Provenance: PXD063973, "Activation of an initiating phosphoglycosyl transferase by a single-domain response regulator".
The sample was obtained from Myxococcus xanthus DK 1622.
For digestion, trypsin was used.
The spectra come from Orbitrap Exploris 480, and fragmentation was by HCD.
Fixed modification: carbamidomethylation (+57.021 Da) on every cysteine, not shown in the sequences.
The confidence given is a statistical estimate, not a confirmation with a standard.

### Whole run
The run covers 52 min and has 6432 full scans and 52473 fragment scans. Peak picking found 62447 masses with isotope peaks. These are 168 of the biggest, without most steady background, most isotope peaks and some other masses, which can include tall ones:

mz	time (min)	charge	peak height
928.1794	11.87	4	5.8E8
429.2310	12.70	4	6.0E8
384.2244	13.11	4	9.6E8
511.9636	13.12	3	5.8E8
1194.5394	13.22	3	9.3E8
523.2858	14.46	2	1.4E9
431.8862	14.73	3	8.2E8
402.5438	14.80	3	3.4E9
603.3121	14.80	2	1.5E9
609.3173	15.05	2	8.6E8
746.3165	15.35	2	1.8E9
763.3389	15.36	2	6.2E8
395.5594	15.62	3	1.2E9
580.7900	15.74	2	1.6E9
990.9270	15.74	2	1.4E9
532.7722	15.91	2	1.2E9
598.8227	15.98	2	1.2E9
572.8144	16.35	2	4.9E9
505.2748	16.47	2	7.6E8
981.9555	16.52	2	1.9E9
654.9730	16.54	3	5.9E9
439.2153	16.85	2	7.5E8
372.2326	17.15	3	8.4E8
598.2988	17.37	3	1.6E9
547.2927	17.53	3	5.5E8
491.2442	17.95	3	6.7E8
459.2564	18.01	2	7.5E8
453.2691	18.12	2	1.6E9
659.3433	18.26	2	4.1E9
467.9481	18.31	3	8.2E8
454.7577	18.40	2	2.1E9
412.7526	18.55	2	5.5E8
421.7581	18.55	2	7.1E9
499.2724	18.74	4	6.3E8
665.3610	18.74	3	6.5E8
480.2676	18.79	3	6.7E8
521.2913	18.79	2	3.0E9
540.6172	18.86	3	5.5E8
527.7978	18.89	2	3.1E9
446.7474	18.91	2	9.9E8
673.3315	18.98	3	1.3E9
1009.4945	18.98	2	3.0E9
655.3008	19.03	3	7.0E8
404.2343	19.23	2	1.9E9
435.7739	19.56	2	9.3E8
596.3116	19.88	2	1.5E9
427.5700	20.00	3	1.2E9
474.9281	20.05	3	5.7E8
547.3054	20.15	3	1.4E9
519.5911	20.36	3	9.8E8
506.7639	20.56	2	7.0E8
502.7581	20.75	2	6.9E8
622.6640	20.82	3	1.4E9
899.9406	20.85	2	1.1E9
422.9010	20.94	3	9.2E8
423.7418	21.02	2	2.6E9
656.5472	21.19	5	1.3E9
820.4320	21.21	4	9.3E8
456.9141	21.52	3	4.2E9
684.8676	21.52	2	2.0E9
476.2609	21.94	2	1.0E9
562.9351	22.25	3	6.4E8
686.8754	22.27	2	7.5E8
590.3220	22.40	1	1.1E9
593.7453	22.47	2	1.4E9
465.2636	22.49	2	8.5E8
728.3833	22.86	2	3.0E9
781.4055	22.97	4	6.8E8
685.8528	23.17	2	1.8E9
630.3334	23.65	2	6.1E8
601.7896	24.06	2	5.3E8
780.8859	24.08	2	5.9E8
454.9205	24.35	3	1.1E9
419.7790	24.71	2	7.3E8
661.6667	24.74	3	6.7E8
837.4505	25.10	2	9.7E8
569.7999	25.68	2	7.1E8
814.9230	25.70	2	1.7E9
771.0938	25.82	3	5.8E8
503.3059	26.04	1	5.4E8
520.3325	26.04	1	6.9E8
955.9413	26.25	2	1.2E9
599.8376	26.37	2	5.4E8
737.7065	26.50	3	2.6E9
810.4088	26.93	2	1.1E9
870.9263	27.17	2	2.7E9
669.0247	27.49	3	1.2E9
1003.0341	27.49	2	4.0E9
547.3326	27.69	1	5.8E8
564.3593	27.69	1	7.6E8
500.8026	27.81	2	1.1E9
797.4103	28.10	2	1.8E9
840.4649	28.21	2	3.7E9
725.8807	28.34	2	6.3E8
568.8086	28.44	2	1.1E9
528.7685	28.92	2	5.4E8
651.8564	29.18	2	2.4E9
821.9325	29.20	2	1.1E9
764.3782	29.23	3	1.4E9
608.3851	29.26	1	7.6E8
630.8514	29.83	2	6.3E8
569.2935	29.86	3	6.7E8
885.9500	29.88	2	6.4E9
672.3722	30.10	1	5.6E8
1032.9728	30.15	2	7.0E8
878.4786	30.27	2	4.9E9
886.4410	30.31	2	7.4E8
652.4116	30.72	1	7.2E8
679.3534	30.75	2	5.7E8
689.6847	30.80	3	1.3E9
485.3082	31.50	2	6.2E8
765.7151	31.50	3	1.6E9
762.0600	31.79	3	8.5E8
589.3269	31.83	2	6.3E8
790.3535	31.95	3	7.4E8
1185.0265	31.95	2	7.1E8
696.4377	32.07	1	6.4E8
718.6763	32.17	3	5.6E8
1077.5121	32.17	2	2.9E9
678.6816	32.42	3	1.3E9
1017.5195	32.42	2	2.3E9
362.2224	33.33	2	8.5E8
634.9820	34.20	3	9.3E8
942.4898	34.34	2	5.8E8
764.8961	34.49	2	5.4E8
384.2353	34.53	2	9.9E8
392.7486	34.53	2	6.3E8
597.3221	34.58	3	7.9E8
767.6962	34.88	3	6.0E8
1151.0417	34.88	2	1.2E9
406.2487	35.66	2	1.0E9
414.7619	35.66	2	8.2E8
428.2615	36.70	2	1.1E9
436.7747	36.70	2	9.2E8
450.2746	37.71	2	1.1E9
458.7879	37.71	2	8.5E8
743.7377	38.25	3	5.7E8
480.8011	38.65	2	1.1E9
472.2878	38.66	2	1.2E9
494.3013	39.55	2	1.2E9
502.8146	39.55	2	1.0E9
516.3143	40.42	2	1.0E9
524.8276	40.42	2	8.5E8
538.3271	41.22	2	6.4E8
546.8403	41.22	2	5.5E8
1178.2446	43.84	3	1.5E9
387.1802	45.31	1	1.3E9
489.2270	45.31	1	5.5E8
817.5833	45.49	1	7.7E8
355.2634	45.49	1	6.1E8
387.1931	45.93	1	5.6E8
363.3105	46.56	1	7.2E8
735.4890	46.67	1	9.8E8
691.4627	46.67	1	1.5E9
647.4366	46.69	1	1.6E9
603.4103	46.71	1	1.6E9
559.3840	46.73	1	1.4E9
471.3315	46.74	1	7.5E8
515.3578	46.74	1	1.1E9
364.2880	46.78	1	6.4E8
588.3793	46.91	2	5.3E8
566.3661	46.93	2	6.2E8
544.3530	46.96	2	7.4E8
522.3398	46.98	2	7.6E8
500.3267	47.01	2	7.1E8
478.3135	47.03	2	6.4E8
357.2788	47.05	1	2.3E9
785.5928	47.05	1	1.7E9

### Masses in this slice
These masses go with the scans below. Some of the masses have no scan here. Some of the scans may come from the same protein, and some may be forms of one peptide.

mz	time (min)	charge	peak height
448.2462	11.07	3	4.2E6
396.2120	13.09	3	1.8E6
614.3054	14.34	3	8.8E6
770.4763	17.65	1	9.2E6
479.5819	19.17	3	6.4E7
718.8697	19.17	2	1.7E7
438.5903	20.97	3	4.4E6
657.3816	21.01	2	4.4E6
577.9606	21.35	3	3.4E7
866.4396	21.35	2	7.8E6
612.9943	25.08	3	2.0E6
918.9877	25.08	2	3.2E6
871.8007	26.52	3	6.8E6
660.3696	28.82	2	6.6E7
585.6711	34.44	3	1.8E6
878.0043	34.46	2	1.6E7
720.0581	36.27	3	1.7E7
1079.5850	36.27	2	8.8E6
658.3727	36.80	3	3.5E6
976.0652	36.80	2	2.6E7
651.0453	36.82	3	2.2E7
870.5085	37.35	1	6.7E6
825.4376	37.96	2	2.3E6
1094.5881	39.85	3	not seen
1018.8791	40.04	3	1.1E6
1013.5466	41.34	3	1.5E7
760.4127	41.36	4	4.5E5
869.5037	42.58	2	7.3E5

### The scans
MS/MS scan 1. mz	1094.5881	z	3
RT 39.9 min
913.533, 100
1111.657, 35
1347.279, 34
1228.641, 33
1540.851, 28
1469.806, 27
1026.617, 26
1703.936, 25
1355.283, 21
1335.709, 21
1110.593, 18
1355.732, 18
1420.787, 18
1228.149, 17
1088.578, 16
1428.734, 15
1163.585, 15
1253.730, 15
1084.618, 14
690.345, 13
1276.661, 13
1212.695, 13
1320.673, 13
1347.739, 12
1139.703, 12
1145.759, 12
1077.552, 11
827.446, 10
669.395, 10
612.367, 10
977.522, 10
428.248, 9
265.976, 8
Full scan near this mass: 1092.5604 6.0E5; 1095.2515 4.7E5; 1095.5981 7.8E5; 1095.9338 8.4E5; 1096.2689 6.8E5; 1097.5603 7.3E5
Proposed sequence: DKLAALGGTPFTLTGLDTSGLAAGLHLPVSEMK 0.60
From: Peptidase, U32 family (MXAN_5839, Q1D047), if the peptide is right
Peaks accounted for:
428.248  b4
612.367  b6
669.395  b7
690.345  y6
827.446  b9
1088.578  p-H2O+++
1110.593  y10
1228.149  y24++
1228.641  y24++ isotope
1335.709  y27++
1347.739  y13-H2O
Looks chimeric with: LIMQYASENLIPVTLELGGK [z=2] - y9 913.533, y10 1026.617, y11 1139.703, b11 1276.661, y14 1469.806, y15 1540.851

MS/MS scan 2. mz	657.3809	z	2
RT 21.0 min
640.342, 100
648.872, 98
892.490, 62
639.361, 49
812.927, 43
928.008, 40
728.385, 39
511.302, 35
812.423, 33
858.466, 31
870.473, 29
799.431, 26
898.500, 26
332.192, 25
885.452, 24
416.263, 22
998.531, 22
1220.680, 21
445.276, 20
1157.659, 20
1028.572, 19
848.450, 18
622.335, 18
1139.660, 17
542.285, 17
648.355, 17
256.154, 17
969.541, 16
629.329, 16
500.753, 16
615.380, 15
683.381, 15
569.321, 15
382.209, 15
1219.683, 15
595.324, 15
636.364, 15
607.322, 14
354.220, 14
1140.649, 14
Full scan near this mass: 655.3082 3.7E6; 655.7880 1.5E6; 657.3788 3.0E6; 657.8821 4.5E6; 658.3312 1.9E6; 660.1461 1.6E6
Proposed sequence: RLVAELSEAVAR 0.90
From: Peptidase, U32 family (MXAN_5839, Q1D047)
Peaks accounted for:
416.263  y4
648.872  p-NH3++
728.385  y7-NH3
898.500  b8
969.541  b9
1139.660  b11
1140.649  y11-NH3
1157.659  y11
Looks chimeric with: KVAESGGVAAAGLDQAVIGQK [z=3] - y3 332.192, y4 445.276, b7 629.329, b9 799.431, b10 870.473, b12 998.531, y10 1028.572

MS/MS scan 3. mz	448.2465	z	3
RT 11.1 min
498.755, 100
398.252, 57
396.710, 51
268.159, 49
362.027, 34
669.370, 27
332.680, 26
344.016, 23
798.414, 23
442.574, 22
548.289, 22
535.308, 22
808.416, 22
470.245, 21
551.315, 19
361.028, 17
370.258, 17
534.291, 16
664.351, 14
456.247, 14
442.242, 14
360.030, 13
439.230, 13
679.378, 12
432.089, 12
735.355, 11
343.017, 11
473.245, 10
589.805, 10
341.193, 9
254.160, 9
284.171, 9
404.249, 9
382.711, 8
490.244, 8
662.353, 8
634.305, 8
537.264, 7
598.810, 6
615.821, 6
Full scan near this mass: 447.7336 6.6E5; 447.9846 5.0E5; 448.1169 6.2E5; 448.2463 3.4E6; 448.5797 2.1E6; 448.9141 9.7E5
Proposed sequence: RAAVHEQFGVTK 0.99
From: Peptidase, U32 family (MXAN_5839, Q1D047)
Peaks accounted for:
268.159  b5++
332.680  b6++
370.258  a4
396.710  b7++
398.252  b4
404.249  y4
442.242  p-H2O+++
442.574  p-NH3+++
470.245  b8++
473.245  y8++
490.244  b9-NH3++
498.755  b9++
534.291  y5-NH3
535.308  b5
548.289  b10++
551.315  y5
589.805  b11-H2O++
598.810  b11++
662.353  y6-NH3
664.351  b6
679.378  y6
808.416  y7

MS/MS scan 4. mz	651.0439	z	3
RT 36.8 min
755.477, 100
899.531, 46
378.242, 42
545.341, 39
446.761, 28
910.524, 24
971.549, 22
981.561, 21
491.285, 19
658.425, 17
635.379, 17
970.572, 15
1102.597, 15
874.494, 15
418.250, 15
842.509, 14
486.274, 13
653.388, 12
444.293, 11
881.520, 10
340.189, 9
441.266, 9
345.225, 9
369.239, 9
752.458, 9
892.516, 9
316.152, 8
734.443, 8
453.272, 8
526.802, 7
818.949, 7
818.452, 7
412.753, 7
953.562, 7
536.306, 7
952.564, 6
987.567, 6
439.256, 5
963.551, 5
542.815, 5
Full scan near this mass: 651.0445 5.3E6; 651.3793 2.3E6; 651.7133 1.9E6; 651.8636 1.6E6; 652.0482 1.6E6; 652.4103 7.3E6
Proposed sequence: VPLELTVTGAAGSPLTVLGR 0.99
From: Peptidase, U32 family (MXAN_5839, Q1D047)
Peaks accounted for:
340.189  int PLE
345.225  y3
369.239  y7-H2O++
378.242  y7++
412.753  y8-H2O++
439.256  b4
441.266  y9-H2O++
444.293  y4
453.272  int PLEL
545.341  y5
635.379  b6-H2O
653.388  b6
658.425  y6
734.443  b7-H2O
752.458  b7
755.477  y7
842.509  y8
881.520  y9-H2O
892.516  b9-H2O
899.531  y9
910.524  b9
952.564  y10-H2O
953.562  a10
963.551  b10-H2O
970.572  y10
981.561  b10
Looks chimeric with: SLDLDSIIAEVK [z=2] - b3 316.152, y8 874.494, y9 987.567, y10 1102.597

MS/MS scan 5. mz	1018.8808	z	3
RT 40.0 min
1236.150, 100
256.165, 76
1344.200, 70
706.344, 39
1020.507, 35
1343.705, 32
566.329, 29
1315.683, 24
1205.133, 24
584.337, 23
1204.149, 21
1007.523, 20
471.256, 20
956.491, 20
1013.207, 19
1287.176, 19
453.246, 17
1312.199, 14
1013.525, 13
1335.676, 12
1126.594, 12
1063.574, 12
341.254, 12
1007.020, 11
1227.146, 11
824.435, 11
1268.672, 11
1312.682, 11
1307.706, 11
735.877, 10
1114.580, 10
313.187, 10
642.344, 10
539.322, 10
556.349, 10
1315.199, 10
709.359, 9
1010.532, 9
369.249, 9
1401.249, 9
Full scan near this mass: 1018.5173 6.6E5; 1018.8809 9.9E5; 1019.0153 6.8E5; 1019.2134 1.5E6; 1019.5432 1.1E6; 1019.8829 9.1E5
Proposed sequence: LAALGGTPFTLTGLDTSGLAAGLHLPVSEM(ox)K 0.90
From: Peptidase, U32 family (MXAN_5839, Q1D047)
Peaks accounted for:
256.165  b3
313.187  int AALG
341.254  a4
369.249  b4
556.349  a7
566.329  b7-H2O
584.337  b7
642.344  y6-CH4SO
706.344  y6
956.491  y8
1007.020  y20++
1007.523  y20++ isotope
1013.207  p-NH3+++
1063.574  y21++
1126.594  y10
1204.149  y24-CH4SO++
1227.146  y24-H2O++
1236.150  y24++
1268.672  y12
1307.706  b28-H2O++
1315.199  y26++
1343.705  y27++
1344.200  y27++ isotope

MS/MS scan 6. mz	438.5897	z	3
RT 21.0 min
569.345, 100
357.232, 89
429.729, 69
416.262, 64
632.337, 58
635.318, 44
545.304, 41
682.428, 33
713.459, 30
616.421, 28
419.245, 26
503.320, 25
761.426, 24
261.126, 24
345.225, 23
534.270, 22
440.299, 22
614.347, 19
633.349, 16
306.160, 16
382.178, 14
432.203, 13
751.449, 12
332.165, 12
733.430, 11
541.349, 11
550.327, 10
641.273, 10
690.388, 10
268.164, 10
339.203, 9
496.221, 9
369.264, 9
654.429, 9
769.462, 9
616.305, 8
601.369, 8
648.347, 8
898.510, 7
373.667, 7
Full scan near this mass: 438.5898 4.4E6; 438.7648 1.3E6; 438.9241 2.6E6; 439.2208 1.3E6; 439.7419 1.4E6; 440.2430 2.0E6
Proposed sequence: RLVAELSEAVAR 0.99
From: Peptidase, U32 family (MXAN_5839, Q1D047)
Peaks accounted for:
345.225  y3
369.264  b3
416.262  y4
440.299  b4
541.349  a5
545.304  y5
569.345  b5
632.337  y6
654.429  a6
682.428  b6
751.449  b7-H2O
769.462  b7
898.510  b8

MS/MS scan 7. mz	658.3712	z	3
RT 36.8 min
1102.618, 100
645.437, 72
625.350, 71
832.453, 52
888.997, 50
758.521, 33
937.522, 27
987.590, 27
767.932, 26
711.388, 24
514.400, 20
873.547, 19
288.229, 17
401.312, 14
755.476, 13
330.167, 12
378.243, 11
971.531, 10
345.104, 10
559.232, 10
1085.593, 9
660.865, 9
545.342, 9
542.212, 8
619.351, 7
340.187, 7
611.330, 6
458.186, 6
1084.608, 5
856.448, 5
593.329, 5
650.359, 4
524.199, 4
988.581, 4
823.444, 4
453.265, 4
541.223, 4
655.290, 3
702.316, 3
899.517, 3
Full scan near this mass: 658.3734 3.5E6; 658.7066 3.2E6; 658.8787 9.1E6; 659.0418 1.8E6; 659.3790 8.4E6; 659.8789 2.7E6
Proposed sequence: no reliable match

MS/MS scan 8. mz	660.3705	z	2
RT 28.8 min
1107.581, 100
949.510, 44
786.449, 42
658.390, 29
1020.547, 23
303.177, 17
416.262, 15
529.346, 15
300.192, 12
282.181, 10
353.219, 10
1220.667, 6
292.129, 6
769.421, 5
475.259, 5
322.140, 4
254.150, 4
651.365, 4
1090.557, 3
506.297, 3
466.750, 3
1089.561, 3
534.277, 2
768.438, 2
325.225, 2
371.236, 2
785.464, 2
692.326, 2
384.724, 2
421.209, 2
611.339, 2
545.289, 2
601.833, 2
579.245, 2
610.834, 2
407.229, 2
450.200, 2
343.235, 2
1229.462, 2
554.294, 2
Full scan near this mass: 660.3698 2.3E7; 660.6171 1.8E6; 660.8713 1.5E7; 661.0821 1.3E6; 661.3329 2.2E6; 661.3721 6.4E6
Proposed sequence: VLSAYQELLAGR 0.99
From: Peptidase, U32 family (MXAN_5839, Q1D047)
Peaks accounted for:
282.181  b3-H2O
292.129  int YQ
300.192  b3
303.177  y3
322.140  int SAY
353.219  b4-H2O
384.724  y7-H2O++
416.262  y4
450.200  int SAYQ
466.750  y8-NH3++
475.259  y8++
529.346  y5
545.289  y10-H2O++
554.294  y10++
601.833  y11-H2O++
610.834  y11++
611.339  y11++ isotope
651.365  p-H2O++
658.390  y6
768.438  y7-H2O
769.421  y7-NH3
786.449  y7
949.510  y8
1020.547  y9
1089.561  y10-H2O
1090.557  y10-NH3
1107.581  y10
1220.667  y11

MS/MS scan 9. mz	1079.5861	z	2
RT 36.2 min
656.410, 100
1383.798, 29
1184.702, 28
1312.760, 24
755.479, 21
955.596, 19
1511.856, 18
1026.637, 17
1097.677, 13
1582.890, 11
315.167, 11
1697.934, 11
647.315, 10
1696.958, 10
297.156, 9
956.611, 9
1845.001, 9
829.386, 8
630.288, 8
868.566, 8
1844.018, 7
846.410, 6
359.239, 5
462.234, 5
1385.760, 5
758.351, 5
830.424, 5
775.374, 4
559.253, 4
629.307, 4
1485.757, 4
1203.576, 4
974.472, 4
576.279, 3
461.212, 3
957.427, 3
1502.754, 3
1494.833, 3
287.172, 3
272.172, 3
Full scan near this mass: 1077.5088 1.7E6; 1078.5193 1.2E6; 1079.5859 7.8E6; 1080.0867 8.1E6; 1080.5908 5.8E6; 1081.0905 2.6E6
Proposed sequence: NTVFNAQAQSAASLVPSLLAR 0.99
From: Peptidase, U32 family (MXAN_5839, Q1D047)
Peaks accounted for:
287.172  a3
297.156  b3-H2O
315.167  b3
359.239  y3
461.212  int FNAQ
462.234  b4
559.253  b5-NH3
576.279  b5
629.307  b6-H2O
630.288  b6-NH3
647.315  b6
656.410  y6
755.479  y7
758.351  b7-NH3
775.374  b7
829.386  b8-NH3
846.410  b8
868.566  y8
955.596  y9
974.472  b9
1026.637  y10
1097.677  y11
1184.702  y12
1203.576  b12
1312.760  y13
1383.798  y14
1494.833  y15-NH3
1502.754  b15
1511.856  y15
1582.890  y16
1844.018  y18

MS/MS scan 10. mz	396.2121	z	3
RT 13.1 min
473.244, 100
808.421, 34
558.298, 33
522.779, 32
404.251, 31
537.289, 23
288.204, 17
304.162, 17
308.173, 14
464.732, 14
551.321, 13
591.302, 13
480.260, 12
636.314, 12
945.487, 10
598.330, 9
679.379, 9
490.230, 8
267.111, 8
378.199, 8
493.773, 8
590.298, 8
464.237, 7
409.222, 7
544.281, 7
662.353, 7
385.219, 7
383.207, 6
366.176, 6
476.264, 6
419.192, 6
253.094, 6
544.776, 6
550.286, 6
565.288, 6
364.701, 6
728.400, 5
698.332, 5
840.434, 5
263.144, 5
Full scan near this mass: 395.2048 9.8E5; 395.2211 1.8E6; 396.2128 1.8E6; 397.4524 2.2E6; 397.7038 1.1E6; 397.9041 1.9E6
Relative to scan 3, the neutral mass is about 156.10 Da lighter. Recurring here: scan 3's y4, y5, y6, y7 and y8++.
Proposed sequence: AAVHEQFGVTK 0.99
From: Peptidase, U32 family (MXAN_5839, Q1D047)
Peaks accounted for:
267.111  int HE
308.173  int AVH
366.176  int VHE
404.251  y4
464.237  y8-H2O++
464.732  y8-NH3++
473.244  y8++
522.779  y9++
551.321  y5
558.298  y10++
636.314  b6
662.353  y6-NH3
679.379  y6
808.421  y7
945.487  y8

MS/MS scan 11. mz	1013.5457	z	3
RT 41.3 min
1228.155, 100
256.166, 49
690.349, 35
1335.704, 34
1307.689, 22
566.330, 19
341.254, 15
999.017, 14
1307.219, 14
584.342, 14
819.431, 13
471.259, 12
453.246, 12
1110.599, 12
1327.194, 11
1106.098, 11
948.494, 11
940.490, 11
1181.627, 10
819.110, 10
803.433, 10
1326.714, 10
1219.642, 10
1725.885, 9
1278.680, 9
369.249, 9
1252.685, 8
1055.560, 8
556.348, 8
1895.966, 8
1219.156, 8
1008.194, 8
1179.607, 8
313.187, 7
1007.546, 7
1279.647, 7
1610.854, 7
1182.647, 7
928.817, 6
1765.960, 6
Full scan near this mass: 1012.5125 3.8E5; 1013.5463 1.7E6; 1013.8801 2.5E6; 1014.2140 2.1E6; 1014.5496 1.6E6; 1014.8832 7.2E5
Against scan 5, this peptide measures about 16.01 Da lighter. Recurring here: that scan's b3, b4 and b7. Moved by the same mass, divided by the ion's charge: scan 5's y6 to 690.349, y8 to 940.490, y10 to 1110.599, y12 to 1252.685, y20++ to 999.017.
Proposed sequence: LAALGGTPFTLTGLDTSGLAAGLHLPVSEMK 0.99
From: Peptidase, U32 family (MXAN_5839, Q1D047)
Peaks accounted for:
256.166  b3
313.187  int AALG
341.254  a4
369.249  b4
556.348  a7
566.330  b7-H2O
584.342  b7
690.349  y6
803.433  y7
940.490  y8
948.494  y19++
999.017  y20++
1007.546  p-H2O+++
1055.560  y21++
1106.098  y22++
1110.599  y10
1179.607  y23++
1181.627  y11
1182.647  b13-H2O
1219.156  y24-H2O++
1219.642  y24-NH3++
1228.155  y24++
1252.685  y12
1278.680  y25++
1326.714  y27-H2O++
1327.194  y27-NH3++
1335.704  y27++
1610.854  y16
1725.885  y17
1895.966  y19

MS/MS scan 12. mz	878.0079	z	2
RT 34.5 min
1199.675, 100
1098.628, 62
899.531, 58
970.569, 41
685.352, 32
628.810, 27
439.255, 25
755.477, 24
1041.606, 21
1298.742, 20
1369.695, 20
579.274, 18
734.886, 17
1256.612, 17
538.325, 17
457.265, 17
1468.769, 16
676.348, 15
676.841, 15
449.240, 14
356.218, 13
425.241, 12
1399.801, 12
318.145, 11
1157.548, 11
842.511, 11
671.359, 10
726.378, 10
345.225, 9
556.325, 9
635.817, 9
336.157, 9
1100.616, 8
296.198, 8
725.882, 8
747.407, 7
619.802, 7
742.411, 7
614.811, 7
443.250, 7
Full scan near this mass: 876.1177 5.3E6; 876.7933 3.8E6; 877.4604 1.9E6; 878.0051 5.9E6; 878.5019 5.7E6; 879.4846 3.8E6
Relative to scan 4, the neutral mass is about 196.11 Da lighter. Recurring here: scan 4's y3, y7, y8, y9 and y10.
Proposed sequence: LELTVTGAAGSPLTVLGR 0.99
From: Peptidase, U32 family (MXAN_5839, Q1D047)
Peaks accounted for:
345.225  y3
356.218  b3
439.255  b4-H2O
443.250  int ELTV
457.265  b4
538.325  b5-H2O
755.477  y7
842.511  y8
899.531  y9
970.569  y10
1041.606  y11
1098.628  y12
1199.675  y13
1298.742  y14
1399.801  y15

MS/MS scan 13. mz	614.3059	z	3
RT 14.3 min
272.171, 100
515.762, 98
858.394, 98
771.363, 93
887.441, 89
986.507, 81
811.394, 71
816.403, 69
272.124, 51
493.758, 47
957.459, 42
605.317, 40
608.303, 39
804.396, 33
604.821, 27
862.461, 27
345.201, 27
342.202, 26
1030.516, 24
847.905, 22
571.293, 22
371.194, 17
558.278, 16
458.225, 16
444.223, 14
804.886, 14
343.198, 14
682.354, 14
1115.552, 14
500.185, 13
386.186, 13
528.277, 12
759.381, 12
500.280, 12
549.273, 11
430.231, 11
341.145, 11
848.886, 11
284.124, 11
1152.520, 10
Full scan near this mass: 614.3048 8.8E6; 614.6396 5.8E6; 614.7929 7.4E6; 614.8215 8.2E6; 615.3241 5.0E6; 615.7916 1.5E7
Proposed sequence: unidentified
A peptide near this m/z would explain some peaks: IEVAGSTHVGMK [z=2] - b3 342.202, y7 759.381, y8 816.403, y9 887.441, y10 986.507, y11 1115.552

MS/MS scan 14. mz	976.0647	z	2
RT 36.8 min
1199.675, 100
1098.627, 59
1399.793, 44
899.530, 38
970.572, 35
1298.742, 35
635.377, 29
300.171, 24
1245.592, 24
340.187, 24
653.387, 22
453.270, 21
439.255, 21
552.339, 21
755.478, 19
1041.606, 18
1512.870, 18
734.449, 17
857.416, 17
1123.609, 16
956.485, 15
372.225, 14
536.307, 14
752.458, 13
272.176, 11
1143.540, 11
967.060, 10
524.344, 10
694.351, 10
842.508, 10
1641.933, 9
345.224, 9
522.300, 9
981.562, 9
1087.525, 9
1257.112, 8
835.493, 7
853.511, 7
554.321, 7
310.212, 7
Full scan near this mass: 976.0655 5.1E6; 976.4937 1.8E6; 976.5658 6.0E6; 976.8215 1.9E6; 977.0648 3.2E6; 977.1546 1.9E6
The same neutral mass as scan 4, at another charge and at about the same time. Recurring here: scan 4's b6, b7, b10, y3, y7, y8, y9 and y10.
Proposed sequence: VPLELTVTGAAGSPLTVLGR 0.99
From: Peptidase, U32 family (MXAN_5839, Q1D047)
Peaks accounted for:
310.212  b3
340.187  int PLE
345.224  y3
439.255  b4
453.270  int PLEL
524.344  a5
552.339  b5
554.321  int PLELT
635.377  b6-H2O
653.387  b6
734.449  b7-H2O
752.458  b7
755.478  y7
835.493  b8-H2O
842.508  y8
853.511  b8
899.530  y9
967.060  p-H2O++
970.572  y10
981.562  b10
1041.606  y11
1098.627  y12
1199.675  y13
1298.742  y14
1399.793  y15
1512.870  y16
Looks chimeric with: FGGPIGDVRDPETGLGIGTMVYGDFSIR [z=3] - y4 522.300, y6 694.351, y7 857.416, y8 956.485, y9 1087.525, y11 1245.592

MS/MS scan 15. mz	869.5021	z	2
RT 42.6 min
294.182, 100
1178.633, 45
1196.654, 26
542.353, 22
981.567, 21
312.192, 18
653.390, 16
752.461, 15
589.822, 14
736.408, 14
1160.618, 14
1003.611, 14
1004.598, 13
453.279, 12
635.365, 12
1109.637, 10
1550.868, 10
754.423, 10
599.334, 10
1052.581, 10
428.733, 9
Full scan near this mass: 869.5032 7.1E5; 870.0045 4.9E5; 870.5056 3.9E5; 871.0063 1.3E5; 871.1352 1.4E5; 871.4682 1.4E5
Relative to scan 4, the neutral mass is about 213.12 Da lighter. Shared peaks include scan 4's b6, b7 and b10. Moved by the same mass: that scan's y7 to 542.353 (y5 here).
Proposed sequence: VPLELTVTGAAGSPLTVL 0.90
From: Peptidase, U32 family (MXAN_5839, Q1D047)
Peaks accounted for:
294.182  int PLT-H2O
312.192  int PLT
542.353  y5
635.365  b6-H2O
653.390  b6
752.461  b7
981.567  b10
1052.581  b11
1109.637  b12
1178.633  b13-H2O
1196.654  b13

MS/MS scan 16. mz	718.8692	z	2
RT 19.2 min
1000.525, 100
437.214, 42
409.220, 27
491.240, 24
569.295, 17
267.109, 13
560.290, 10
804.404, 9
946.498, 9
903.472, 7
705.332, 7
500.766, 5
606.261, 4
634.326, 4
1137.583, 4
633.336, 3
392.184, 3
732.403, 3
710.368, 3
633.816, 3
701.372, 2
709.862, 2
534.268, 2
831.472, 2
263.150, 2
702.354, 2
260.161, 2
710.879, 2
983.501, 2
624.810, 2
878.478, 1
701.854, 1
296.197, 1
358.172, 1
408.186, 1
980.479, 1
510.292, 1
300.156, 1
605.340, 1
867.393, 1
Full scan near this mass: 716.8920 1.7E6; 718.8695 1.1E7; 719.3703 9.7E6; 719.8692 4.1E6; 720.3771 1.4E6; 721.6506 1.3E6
Proposed sequence: GLEHPVVVDVGCR 0.99
From: Peptidase, U32 family (MXAN_5839, Q1D047)
Peaks accounted for:
267.109  int EH
296.197  int PVV
300.156  b3
409.220  a4
437.214  b4
491.240  y4
500.766  y9++
510.292  int PVVVD
534.268  b5
560.290  y10-H2O++
569.295  y10++
605.340  a6
606.261  y5
624.810  y11-H2O++
633.336  b6
633.816  y11++
705.332  y6
709.862  p-H2O++
710.368  p-H2O++ isotope
732.403  b7
804.404  y7
831.472  b8
903.472  y8
946.498  b9
983.501  y9-NH3
1000.525  y9
1137.583  y10

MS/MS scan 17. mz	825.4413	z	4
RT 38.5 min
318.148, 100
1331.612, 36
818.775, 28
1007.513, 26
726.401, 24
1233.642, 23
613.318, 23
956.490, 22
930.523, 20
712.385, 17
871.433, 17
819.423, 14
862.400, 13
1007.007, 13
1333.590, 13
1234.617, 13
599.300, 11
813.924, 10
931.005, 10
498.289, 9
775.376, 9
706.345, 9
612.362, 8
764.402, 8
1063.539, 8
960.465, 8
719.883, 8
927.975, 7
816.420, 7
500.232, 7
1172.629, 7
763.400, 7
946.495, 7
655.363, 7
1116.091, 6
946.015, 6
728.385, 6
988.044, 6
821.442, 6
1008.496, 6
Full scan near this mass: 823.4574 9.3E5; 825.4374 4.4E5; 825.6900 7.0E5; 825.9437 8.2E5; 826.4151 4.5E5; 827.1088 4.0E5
Proposed sequence: DKLAALGGTPFTLTGLDTSGLAAGLHLPVSEM(ox)K at M+1 0.90
From: Peptidase, U32 family (MXAN_5839, Q1D047)
Peaks accounted for:
612.362  b6
706.345  y6
719.883  y14++
726.401  b8
763.400  y15++
764.402  y31++++
813.924  y16++
819.423  y7
871.433  y17++
927.975  y18++
956.490  y8
1007.007  y20++
1007.513  y20++ isotope
1063.539  y21++
1172.629  b12

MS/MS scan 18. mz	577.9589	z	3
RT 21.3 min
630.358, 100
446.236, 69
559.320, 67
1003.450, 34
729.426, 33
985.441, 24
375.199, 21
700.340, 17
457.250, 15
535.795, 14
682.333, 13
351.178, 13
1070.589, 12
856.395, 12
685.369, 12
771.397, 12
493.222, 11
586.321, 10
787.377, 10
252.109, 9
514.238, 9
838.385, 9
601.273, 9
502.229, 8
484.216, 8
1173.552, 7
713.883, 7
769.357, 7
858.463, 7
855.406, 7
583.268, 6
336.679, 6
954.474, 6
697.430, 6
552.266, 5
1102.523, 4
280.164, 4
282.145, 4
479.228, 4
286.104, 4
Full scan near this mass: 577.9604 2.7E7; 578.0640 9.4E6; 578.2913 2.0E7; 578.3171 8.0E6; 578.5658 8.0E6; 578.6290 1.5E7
Proposed sequence: GGHVYSVSSEVALAEAR 0.99
From: Peptidase, U32 family (MXAN_5839, Q1D047)
Peaks accounted for:
252.109  b3
280.164  y5++
351.178  b4
375.199  y3
446.236  y4
493.222  b10-H2O++
502.229  b10++
514.238  b5
559.320  y5
583.268  b6-H2O
601.273  b6
630.358  y6
682.333  b7-H2O
700.340  b7
729.426  y7
769.357  b8-H2O
787.377  b8
856.395  b9-H2O
858.463  y8
985.441  b10-H2O
1003.450  b10
1102.523  b11
1173.552  b12

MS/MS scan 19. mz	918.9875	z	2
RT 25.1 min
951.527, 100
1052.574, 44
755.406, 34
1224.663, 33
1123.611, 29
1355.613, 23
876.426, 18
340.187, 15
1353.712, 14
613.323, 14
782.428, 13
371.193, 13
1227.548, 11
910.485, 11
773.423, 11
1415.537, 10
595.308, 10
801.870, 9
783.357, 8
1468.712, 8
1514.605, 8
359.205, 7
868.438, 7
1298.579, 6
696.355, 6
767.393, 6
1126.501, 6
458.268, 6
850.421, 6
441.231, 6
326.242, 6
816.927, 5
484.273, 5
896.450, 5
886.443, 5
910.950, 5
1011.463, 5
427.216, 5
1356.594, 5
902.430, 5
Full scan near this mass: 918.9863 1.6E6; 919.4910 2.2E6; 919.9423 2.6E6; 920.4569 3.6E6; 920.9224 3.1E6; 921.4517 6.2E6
Proposed sequence: VSSPLETATPVPAEVSPR 0.99
From: Peptidase, U32 family (MXAN_5839, Q1D047)
Peaks accounted for:
340.187  int PLE
359.205  y3
371.193  b4
427.216  int SPLE
441.231  int PLET
458.268  y4
484.273  b5
595.308  b6-H2O
613.323  b6
696.355  b7-H2O
755.406  y7
767.393  b8-H2O
773.423  y15-H2O++
782.428  y15++
816.927  y16-H2O++
868.438  b9-H2O
886.443  b9
910.485  p-NH3++
951.527  y9
1052.574  y10
1123.611  y11
1224.663  y12
1353.712  y13

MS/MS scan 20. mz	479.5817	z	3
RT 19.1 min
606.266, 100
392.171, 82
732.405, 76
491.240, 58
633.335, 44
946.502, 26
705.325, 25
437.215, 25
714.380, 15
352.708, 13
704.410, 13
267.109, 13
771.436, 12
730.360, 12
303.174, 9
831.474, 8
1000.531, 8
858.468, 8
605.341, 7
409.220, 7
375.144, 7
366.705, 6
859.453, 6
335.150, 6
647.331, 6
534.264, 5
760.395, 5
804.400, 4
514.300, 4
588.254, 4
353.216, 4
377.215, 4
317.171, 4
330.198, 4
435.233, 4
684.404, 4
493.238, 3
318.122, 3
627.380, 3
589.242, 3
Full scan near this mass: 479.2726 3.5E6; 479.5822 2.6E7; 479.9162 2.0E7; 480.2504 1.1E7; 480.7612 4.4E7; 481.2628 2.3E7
The same neutral mass as scan 16, in a different charge state and at about the same time. Recurring here: scan 16's b6, b7, b8, b9, y4, y5, y7 and y9.
Proposed sequence: GLEHPVVVDVGCR 0.99
From: Peptidase, U32 family (MXAN_5839, Q1D047)
Peaks accounted for:
267.109  int EH
317.171  b6++
318.122  y2-NH3
335.150  y2
366.705  b7++
375.144  y3-NH3
392.171  y3
409.220  a4
437.215  b4
491.240  y4
534.264  b5
588.254  y5-H2O
589.242  y5-NH3
605.341  a6
606.266  y5
633.335  b6
704.410  a7
732.405  b7
804.400  y7
831.474  b8
946.502  b9
1000.531  y9

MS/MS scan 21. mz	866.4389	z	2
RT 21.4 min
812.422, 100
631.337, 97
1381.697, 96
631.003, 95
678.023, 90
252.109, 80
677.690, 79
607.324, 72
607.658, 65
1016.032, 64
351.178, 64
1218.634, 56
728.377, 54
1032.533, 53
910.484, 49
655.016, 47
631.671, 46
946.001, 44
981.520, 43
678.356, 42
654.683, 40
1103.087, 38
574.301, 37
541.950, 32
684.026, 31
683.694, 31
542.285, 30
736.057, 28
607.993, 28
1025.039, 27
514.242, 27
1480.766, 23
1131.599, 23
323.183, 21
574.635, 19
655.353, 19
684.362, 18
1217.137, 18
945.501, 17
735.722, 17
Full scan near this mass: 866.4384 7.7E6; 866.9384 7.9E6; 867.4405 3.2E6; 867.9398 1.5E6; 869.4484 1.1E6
Same neutral mass as scan 18, at another charge and at about the same time. Shared peaks include that scan's b3, b4 and b5.
Proposed sequence: GGHVYSVSSEVALAEAR 0.90
From: Peptidase, U32 family (MXAN_5839, Q1D047)
Peaks accounted for:
252.109  b3
323.183  a4
351.178  b4
514.242  b5
945.501  y9
1032.533  y10
1131.599  y11
1218.634  y12
1381.697  y13
1480.766  y14

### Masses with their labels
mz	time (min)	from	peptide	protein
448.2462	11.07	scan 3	RAAVHEQFGVTK	Peptidase, U32 family (Q1D047)
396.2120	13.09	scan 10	AAVHEQFGVTK	Peptidase, U32 family (Q1D047)
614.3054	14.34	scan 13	unknown	-
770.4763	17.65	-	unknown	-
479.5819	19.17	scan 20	GLEHPVVVDVGCR	Peptidase, U32 family (Q1D047)
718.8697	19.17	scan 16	GLEHPVVVDVGCR	Peptidase, U32 family (Q1D047)
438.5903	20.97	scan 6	RLVAELSEAVAR	Peptidase, U32 family (Q1D047)
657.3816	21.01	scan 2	RLVAELSEAVAR	Peptidase, U32 family (Q1D047)
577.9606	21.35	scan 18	GGHVYSVSSEVALAEAR	Peptidase, U32 family (Q1D047)
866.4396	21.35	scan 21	GGHVYSVSSEVALAEAR	Peptidase, U32 family (Q1D047)
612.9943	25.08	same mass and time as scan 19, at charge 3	VSSPLETATPVPAEVSPR	Peptidase, U32 family (Q1D047)
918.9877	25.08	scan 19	VSSPLETATPVPAEVSPR	Peptidase, U32 family (Q1D047)
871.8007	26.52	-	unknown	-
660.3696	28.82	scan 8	VLSAYQELLAGR	Peptidase, U32 family (Q1D047)
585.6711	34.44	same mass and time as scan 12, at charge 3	LELTVTGAAGSPLTVLGR	Peptidase, U32 family (Q1D047)
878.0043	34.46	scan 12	LELTVTGAAGSPLTVLGR	Peptidase, U32 family (Q1D047)
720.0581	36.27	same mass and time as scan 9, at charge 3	NTVFNAQAQSAASLVPSLLAR	Peptidase, U32 family (Q1D047)
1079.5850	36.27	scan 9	NTVFNAQAQSAASLVPSLLAR	Peptidase, U32 family (Q1D047)
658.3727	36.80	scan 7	unknown	-
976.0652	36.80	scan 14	VPLELTVTGAAGSPLTVLGR	Peptidase, U32 family (Q1D047)
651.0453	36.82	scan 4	VPLELTVTGAAGSPLTVLGR	Peptidase, U32 family (Q1D047)
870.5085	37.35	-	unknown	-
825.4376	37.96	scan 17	DKLAALGGTPFTLTGLDTSGLAAGLHLPVSEM(ox)K at M+1	Peptidase, U32 family (Q1D047)
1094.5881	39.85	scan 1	DKLAALGGTPFTLTGLDTSGLAAGLHLPVSEMK (uncertain)	Peptidase, U32 family (Q1D047), if the peptide is right
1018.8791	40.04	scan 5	LAALGGTPFTLTGLDTSGLAAGLHLPVSEM(ox)K	Peptidase, U32 family (Q1D047)
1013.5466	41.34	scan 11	LAALGGTPFTLTGLDTSGLAAGLHLPVSEMK	Peptidase, U32 family (Q1D047)
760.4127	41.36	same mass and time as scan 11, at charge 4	LAALGGTPFTLTGLDTSGLAAGLHLPVSEMK	Peptidase, U32 family (Q1D047)
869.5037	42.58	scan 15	VPLELTVTGAAGSPLTVL	Peptidase, U32 family (Q1D047)

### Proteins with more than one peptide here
- Scans 2, 3, 4, 5, 6, 8, 9, 10, 11, 12, 14, 15, 16, 17, 18, 19, 20 and 21: 13 peptides of Peptidase, U32 family (MXAN_5839, Q1D047). These scans cover residues 362-379, 456-475, 478-494, 505-537, 542-553, 780-813, 833-844 and 853-864 of its 878 residues. Scan 1 may belong here too.